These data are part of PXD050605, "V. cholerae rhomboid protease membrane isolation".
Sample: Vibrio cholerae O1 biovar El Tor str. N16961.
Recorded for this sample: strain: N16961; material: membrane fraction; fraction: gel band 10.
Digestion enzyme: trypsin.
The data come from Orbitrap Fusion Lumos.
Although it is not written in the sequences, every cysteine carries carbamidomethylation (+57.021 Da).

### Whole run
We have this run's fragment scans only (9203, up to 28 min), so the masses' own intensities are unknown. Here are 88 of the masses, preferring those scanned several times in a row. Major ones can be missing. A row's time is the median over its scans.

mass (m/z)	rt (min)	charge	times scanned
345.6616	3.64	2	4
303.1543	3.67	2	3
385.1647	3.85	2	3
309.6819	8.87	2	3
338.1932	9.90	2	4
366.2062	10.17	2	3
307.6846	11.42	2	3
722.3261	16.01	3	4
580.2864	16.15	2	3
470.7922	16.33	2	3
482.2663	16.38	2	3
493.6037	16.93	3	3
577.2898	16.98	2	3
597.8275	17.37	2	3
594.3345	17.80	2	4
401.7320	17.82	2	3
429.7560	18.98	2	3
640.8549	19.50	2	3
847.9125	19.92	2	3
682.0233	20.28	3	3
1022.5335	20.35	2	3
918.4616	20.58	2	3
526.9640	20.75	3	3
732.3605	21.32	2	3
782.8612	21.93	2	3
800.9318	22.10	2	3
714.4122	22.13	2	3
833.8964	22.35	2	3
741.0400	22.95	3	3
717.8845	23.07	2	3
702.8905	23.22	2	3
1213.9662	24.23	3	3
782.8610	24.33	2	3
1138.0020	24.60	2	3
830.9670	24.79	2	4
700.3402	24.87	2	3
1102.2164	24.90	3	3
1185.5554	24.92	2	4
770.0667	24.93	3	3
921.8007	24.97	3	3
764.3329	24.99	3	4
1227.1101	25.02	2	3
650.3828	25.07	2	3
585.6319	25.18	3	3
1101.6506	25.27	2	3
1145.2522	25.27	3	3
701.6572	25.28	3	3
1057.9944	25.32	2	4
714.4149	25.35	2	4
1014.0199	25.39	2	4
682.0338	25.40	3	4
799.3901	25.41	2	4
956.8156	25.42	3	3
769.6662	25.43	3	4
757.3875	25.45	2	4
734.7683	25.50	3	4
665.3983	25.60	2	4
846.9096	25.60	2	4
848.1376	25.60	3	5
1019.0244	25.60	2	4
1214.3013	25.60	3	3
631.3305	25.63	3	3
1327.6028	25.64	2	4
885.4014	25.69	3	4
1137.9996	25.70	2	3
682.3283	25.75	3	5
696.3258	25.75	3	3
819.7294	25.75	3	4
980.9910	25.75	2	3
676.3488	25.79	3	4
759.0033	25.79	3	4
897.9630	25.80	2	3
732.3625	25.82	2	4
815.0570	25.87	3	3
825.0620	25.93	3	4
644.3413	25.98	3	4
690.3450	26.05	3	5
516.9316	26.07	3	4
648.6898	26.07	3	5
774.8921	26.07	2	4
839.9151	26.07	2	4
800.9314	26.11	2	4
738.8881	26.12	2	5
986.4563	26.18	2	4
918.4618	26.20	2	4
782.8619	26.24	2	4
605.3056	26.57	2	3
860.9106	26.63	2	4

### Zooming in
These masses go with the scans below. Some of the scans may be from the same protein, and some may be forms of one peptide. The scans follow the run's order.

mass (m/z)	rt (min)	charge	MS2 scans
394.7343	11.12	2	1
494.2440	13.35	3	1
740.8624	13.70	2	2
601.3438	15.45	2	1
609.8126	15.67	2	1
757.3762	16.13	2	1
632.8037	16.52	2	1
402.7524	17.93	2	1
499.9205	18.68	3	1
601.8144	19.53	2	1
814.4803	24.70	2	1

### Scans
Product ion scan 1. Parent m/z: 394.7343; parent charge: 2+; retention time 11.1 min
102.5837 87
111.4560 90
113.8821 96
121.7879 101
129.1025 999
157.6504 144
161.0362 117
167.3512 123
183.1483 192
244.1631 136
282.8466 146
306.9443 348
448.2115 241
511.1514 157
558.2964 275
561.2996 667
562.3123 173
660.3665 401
Possible peptides:
1. KVLSEGR (99%)
Peak annotations:
448.21 → y4
561.30 → y5
660.37 → y6

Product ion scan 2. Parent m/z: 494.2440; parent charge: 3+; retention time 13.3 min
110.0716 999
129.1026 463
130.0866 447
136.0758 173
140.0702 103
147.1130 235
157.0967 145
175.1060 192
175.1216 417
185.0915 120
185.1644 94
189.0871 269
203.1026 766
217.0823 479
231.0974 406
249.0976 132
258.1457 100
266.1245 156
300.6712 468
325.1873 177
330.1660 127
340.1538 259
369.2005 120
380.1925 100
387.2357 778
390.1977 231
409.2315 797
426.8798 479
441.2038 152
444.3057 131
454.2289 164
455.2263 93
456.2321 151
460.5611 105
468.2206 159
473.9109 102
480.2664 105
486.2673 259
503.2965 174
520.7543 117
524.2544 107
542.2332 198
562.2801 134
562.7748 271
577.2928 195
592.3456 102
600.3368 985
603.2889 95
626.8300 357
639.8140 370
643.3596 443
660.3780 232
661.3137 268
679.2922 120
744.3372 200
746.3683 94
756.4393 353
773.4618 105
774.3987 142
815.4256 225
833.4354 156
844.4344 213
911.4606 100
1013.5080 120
Possible peptides:
1. TTHQFEHPLNEK (99%)
Peak annotations:
110.07 → Imm-H
129.10 → y1-H2O
130.09 → y1-NH3
147.11 → y1
175.11 → a2
185.09 → b2-H2O
203.10 → b2
258.15 → y2-H2O
300.67 → y5++
325.19 → PLN internal
369.20 → y6++
390.20 → y3
426.88 → y10+++
441.20 → b7++
454.23 → PLNE internal
460.56 → y11+++
468.22 → b4
542.23 → HQFE internal
562.28 → y9-H2O++
562.77 → y9-NH3++
600.34 → y5
603.29 → b10++
639.81 → y10++
744.34 → b6
1013.51 → y8

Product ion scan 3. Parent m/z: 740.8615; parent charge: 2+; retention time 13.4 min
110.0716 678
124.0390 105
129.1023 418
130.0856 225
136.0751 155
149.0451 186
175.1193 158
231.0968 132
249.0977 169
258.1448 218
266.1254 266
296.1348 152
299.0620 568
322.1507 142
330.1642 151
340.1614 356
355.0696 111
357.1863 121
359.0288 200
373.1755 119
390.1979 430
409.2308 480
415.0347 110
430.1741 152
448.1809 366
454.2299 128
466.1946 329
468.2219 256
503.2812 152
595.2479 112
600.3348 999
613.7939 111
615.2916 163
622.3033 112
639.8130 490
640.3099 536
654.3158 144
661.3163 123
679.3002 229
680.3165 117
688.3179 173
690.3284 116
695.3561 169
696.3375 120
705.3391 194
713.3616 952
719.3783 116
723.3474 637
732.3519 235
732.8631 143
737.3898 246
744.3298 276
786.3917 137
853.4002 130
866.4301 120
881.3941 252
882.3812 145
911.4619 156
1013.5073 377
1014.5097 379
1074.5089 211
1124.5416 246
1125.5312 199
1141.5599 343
Same neutral mass as scan 2, in a different charge state and at about the same time. Shared peaks include that scan's b4, b6, y3, y5, y8 and y10++.
Possible peptides:
1. TTHQFEHPLNEK (99%)
Peak annotations:
110.07 → Imm-H
129.10 → y1-H2O
130.09 → y1-NH3
258.14 → y2-H2O
266.13 → HQ internal
322.15 → b3-H2O
340.16 → b3
373.18 → y3-NH3
390.20 → y3
454.23 → PLNE internal
468.22 → b4
503.28 → y4
600.33 → y5
615.29 → b5
639.81 → y10++
640.31 → y10++ iso1
690.33 → y11++
719.38 → y6-H2O
732.35 → precursor-NH3++
737.39 → y6
744.33 → b6
866.43 → y7
881.39 → b7
1013.51 → y8
1014.51 → y8 iso1
1074.51 → b9-NH3
1124.54 → y9-NH3
1141.56 → y9

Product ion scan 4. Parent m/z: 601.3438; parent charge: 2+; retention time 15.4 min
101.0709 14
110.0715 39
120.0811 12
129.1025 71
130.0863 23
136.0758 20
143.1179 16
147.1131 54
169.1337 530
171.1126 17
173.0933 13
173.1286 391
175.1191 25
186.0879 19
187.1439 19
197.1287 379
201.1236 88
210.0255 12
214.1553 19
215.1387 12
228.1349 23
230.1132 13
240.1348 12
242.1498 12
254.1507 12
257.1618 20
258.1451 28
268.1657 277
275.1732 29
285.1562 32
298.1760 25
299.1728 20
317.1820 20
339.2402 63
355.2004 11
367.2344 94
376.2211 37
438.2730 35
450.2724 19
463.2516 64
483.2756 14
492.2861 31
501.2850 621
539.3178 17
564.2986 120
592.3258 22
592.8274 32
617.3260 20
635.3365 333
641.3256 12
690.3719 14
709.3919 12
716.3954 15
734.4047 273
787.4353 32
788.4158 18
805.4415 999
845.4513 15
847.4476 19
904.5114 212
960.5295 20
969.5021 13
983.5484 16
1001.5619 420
Possible peptides:
1. SIPVAVATSTQK (99%)
Peak annotations:
101.07 → Imm-Q
129.10 → y1-H2O
130.09 → y1-NH3
143.12 → VA-CO internal
147.11 → y1
169.13 → PV-CO internal
171.11 → VA internal
173.09 → AT internal
173.13 → a2
197.13 → PV internal
201.12 → b2
230.11 → TQ internal
242.15 → AVA internal
257.16 → y2-H2O
258.15 → y2-NH3
268.17 → PVA internal
275.17 → y2
298.18 → b3
367.23 → PVAV internal
376.22 → y3
438.27 → PVAVA internal
450.27 → b5-H2O
463.25 → y4
501.29 → y10++
539.32 → PVAVAT internal
564.30 → y5
592.83 → precursor-NH3++
617.33 → y6-H2O
635.34 → y6
716.40 → y7-H2O
734.40 → y7
787.44 → y8-H2O
788.42 → y8-NH3
805.44 → y8
904.51 → y9
983.55 → y10-H2O
1001.56 → y10

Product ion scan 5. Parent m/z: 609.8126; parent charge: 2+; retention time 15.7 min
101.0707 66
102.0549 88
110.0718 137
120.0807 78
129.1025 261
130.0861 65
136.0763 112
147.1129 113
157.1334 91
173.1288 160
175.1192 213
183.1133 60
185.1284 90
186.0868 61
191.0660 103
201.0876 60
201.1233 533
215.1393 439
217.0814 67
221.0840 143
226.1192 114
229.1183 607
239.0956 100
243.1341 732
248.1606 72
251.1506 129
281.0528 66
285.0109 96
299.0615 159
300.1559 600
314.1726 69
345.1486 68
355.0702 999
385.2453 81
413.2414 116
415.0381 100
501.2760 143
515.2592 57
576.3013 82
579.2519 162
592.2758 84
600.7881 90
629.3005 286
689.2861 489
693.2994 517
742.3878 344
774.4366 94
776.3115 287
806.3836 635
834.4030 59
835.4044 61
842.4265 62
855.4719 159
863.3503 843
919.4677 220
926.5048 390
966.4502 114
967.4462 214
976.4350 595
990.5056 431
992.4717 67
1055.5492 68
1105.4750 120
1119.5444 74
Possible peptides:
1. VEALLNQM[+15.9949]ER (99%)
Peak annotations:
101.07 → Imm-Q
102.05 → Imm-E
175.12 → y1
201.12 → a2
229.12 → b2
300.16 → b3
314.17 → EAL internal
385.25 → a4
413.24 → b4
515.26 → y4-CH4SO
579.25 → y4
629.30 → y5-CH4SO
693.30 → y5
742.39 → y6-CH4SO
806.38 → y6
855.47 → y7-CH4SO
919.47 → y7
926.50 → y8-CH4SO
990.51 → y8
1055.55 → y9-CH4SO
1119.54 → y9

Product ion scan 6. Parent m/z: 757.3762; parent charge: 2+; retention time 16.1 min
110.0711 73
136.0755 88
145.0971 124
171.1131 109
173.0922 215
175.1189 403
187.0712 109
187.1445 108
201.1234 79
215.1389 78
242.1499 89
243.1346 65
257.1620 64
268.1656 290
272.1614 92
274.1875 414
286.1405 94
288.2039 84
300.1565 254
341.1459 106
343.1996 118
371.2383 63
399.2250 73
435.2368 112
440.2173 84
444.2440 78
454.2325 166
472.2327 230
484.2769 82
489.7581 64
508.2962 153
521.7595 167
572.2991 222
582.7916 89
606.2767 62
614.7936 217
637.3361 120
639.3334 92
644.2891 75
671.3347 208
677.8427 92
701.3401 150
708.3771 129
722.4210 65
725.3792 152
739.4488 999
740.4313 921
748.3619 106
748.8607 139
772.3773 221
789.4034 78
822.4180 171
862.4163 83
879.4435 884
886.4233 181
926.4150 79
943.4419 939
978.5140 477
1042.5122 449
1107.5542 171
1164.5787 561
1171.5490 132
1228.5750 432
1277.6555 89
Possible peptides:
1. ATIGEVGNAEHM[+15.9949]LR (99%)
Peak annotations:
110.07 → Imm-H
145.10 → a2
171.11 → IG internal
173.09 → b2
175.12 → y1
187.07 → GE internal
187.14 → TI-CO internal
215.14 → TI internal
268.17 → b3-H2O
272.16 → TIG internal
286.14 → GEV internal
288.20 → y2
300.16 → IGE internal
343.20 → b4
371.24 → y3-CH4SO
399.23 → IGEV internal
435.24 → y3
454.23 → b5-H2O
489.76 → y9-CH4SO++
508.30 → y4-CH4SO
521.76 → y9++
572.30 → y4
582.79 → y11-CH4SO++
606.28 → y11-NH3++
614.79 → y11++
639.33 → y12-CH4SO++
671.33 → y12++
701.34 → y5
708.38 → y6-CH4SO
725.38 → precursor-CH4SO++
748.36 → precursor-H2O++
748.86 → precursor-NH3++
772.38 → y6
822.42 → y7-CH4SO
879.44 → y8-CH4SO
886.42 → y7
926.42 → y8-NH3
943.44 → y8
978.51 → y9-CH4SO
1042.51 → y9
1107.55 → y10-CH4SO
1164.58 → y11-CH4SO
1171.55 → y10
1228.58 → y11
1277.66 → y12-CH4SO

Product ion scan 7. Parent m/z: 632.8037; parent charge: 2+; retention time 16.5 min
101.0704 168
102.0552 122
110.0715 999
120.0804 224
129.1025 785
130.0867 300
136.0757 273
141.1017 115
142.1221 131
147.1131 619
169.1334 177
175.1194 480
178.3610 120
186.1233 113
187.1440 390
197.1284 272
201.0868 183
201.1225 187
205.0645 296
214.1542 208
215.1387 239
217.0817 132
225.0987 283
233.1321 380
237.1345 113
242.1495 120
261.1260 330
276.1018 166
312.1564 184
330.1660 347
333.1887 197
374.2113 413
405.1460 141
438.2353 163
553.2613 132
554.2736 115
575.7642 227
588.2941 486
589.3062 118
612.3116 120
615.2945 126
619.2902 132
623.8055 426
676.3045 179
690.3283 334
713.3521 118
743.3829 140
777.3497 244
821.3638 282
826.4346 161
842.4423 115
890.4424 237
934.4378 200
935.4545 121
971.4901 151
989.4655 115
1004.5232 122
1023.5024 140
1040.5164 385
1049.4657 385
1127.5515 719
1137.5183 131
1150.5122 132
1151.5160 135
Possible peptides:
1. LTDLMHDYQK selected as M+1 (99%)
Peak annotations:
101.07 → Imm-Q
110.07 → Imm-H
129.10 → y1-H2O
130.09 → y1-NH3
136.08 → Imm-Y
147.11 → y1
187.14 → a2
197.13 → b2-H2O
215.14 → b2
312.16 → b3-H2O
330.17 → b3
438.24 → y3
553.26 → y4
575.76 → y9++
690.33 → y5
821.36 → y6
934.44 → y7
1049.47 → y8
1150.51 → y9
1151.52 → y9 iso1

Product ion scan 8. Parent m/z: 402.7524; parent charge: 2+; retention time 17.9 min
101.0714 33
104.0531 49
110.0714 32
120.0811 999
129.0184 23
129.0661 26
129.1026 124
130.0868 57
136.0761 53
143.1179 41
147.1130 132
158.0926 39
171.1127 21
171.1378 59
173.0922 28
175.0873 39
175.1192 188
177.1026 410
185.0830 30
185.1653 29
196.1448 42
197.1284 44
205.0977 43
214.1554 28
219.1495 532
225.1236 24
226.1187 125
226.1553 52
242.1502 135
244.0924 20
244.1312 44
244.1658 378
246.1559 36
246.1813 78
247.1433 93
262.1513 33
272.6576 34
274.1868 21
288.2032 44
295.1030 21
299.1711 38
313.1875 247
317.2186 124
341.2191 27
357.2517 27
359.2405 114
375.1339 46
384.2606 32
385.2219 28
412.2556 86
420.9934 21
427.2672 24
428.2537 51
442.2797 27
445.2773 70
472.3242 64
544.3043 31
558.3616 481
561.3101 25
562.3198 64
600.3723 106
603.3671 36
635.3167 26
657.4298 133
Possible peptides:
1. FVLQAVK (99%)
Peak annotations:
101.07 → Imm-Q
120.08 → Imm-F
129.10 → y1-H2O
130.09 → y1-NH3
143.12 → AV-CO internal
147.11 → y1
171.11 → AV internal
214.16 → LQ-CO internal
219.15 → a2
242.15 → LQ internal
246.18 → y2
247.14 → b2
299.17 → QAV internal
313.19 → LQA internal
317.22 → y3
341.22 → VLQ internal
412.26 → VLQA internal
427.27 → y4-H2O
428.25 → y4-NH3
445.28 → y4
558.36 → y5
657.43 → y6

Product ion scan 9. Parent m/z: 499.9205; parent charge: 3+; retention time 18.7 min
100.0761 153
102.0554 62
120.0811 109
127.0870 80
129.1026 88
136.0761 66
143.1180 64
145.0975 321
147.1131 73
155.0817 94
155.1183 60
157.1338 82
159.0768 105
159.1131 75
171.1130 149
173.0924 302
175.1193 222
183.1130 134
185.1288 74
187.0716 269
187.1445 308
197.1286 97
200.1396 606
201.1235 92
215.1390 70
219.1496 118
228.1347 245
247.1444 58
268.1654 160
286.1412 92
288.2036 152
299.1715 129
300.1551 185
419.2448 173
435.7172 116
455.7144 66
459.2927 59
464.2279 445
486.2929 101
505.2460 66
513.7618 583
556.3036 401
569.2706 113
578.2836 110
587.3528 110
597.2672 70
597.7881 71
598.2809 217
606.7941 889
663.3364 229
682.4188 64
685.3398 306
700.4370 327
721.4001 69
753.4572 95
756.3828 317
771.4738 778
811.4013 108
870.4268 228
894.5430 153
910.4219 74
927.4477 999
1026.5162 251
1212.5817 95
Relative to scan 6, the neutral mass is about 16.00 Da lighter. Shared peaks include that scan's b2, y1 and y2. Moved by the same mass: that scan's y3 to 419.24, y4 to 556.30, y5 to 685.34, y6 to 756.38, y7 to 870.43.
Possible peptides:
1. ATIGEVGNAEHMLR (99%)
Peak annotations:
102.06 → Imm-E
143.12 → IG-CO internal
145.10 → a2
155.08 → b2-H2O
159.08 → GE-CO internal
171.11 → IG internal
173.09 → b2
175.12 → y1
187.07 → GE internal
187.14 → TI-CO internal
197.13 → TI-H2O internal
215.14 → TI internal
268.17 → b3-H2O
286.14 → GEV internal
288.20 → y2
300.16 → IGE internal
419.24 → y3
435.72 → y7++
455.71 → y8-NH3++
464.23 → y8++
505.25 → y9-NH3++
513.76 → y9++
556.30 → y4
578.28 → y10++
597.27 → b12-NH3++
597.79 → y11-H2O++
598.28 → y11-NH3++
606.79 → y11++
663.34 → y12++
685.34 → y5
756.38 → y6
870.43 → y7
910.42 → y8-NH3
927.45 → y8
1026.52 → y9
1212.58 → y11
Likely co-fragmented peptide: NLALQQLAK, 2+, precursor 499.80. Ions: y1 147.11, b2 228.13, b3 299.17, y4 459.29, y5 587.35, y6 700.44, y7 771.47

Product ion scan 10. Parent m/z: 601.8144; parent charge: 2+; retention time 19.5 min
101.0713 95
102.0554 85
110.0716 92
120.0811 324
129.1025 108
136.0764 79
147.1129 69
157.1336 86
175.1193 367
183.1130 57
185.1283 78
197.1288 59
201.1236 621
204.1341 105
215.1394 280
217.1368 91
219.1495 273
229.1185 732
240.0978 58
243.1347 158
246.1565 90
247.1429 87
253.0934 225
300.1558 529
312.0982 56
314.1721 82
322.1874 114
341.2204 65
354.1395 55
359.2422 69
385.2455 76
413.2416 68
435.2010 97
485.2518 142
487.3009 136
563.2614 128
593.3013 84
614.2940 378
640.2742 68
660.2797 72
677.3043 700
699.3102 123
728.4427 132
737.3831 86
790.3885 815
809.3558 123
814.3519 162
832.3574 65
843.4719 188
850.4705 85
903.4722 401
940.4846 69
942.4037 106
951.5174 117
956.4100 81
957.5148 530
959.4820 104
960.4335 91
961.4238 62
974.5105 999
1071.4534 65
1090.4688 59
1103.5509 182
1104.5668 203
Relative to scan 5, the neutral mass is about 16.00 Da lighter. Recurring here: scan 5's b2, b3, b4 and y1. Shifted by that mass: that scan's y4 to 563.26, y5 to 677.30, y6 to 790.39, y7 to 903.47, y8 to 974.51.
Possible peptides:
1. VEALLNQMER (99%)
Peak annotations:
101.07 → Imm-Q
102.06 → Imm-E
157.13 → AL-CO internal
175.12 → y1
185.13 → AL internal
201.12 → a2
229.12 → b2
300.16 → b3
314.17 → EAL internal
341.22 → LLN internal
385.25 → a4
413.24 → b4
435.20 → y3
563.26 → y4
593.30 → precursor-NH3++
660.28 → y5-NH3
677.30 → y5
790.39 → y6
903.47 → y7
974.51 → y8
1103.55 → y9
Likely co-fragmented peptide: VFNDQLQLAR, 2+, precursor 602.33. Ions: y2 246.16, b2 247.14, y3 359.24, y4 487.30, y6 728.44, y7 843.47, y8 957.51

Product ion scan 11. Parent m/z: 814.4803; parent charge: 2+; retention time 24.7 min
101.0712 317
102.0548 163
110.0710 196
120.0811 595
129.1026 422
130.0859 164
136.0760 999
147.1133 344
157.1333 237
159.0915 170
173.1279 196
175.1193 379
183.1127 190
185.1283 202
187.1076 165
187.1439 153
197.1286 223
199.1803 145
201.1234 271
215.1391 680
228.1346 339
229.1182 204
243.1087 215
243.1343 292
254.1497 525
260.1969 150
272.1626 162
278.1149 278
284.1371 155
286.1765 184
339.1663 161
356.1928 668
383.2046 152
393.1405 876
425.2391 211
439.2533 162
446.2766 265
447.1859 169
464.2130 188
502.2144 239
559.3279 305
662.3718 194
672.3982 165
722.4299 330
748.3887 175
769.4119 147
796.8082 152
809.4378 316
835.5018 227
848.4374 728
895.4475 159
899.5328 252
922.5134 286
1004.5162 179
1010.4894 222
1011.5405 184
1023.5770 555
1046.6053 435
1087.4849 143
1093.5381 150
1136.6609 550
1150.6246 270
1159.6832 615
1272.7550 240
Possible peptides:
1. INQILFNLLNNAIK (99%)
Peak annotations:
101.07 → Imm-Q
120.08 → Imm-F
129.10 → y1-H2O
130.09 → y1-NH3
147.11 → y1
228.13 → b2
260.20 → y2
339.17 → b3-NH3
356.19 → b3
559.33 → y5
672.40 → y6
899.53 → y8
1046.61 → y9
1159.68 → y10
1272.76 → y11
Likely co-fragmented peptide: YNDVLTLFTDSVLK, 2+, precursor 814.43. Ions: b2 278.11, b3 393.14, y6 662.37, y7 809.44, y9 1023.58, y10 1136.66

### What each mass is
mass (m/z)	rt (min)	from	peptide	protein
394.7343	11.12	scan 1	KVLSEGR	rplB
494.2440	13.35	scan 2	TTHQFEHPLNEK	zapD
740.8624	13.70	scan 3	TTHQFEHPLNEK	zapD
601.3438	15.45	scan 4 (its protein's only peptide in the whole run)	SIPVAVATSTQK	CbbY family protein (Q9KN63) (rests on one peptide)
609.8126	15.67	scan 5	VEALLNQM[+15.9949]ER	zapD
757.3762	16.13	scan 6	ATIGEVGNAEHM[+15.9949]LR	rplB
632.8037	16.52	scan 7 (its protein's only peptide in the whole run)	LTDLMHDYQK selected as M+1	Uncharacterized protein (Q9KLL4) (rests on one peptide)
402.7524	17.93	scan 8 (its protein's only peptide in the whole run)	FVLQAVK	Uncharacterized protein (Q9KLL4) (rests on one peptide)
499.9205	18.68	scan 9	ATIGEVGNAEHMLR	rplB
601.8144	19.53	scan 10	VEALLNQMER	zapD
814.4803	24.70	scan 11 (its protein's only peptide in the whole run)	INQILFNLLNNAIK	luxQ (rests on one peptide)

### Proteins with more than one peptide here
- Scans 1, 6 and 9: 2 peptides of Large ribosomal subunit protein uL2 (rplB, Q9KNY7). These scans cover residues 183-203 of its 274 residues.
- Scans 2, 3, 5 and 10: 2 peptides of Cell division protein ZapD (zapD, Q9KPE2). These scans cover residues 2-13 and 20-29 of its 246 residues.
- Scans 7 and 8: 2 peptides of Uncharacterized protein (VC_A0729, Q9KLL4). These scans cover residues 60-69 and 100-106 of its 207 residues.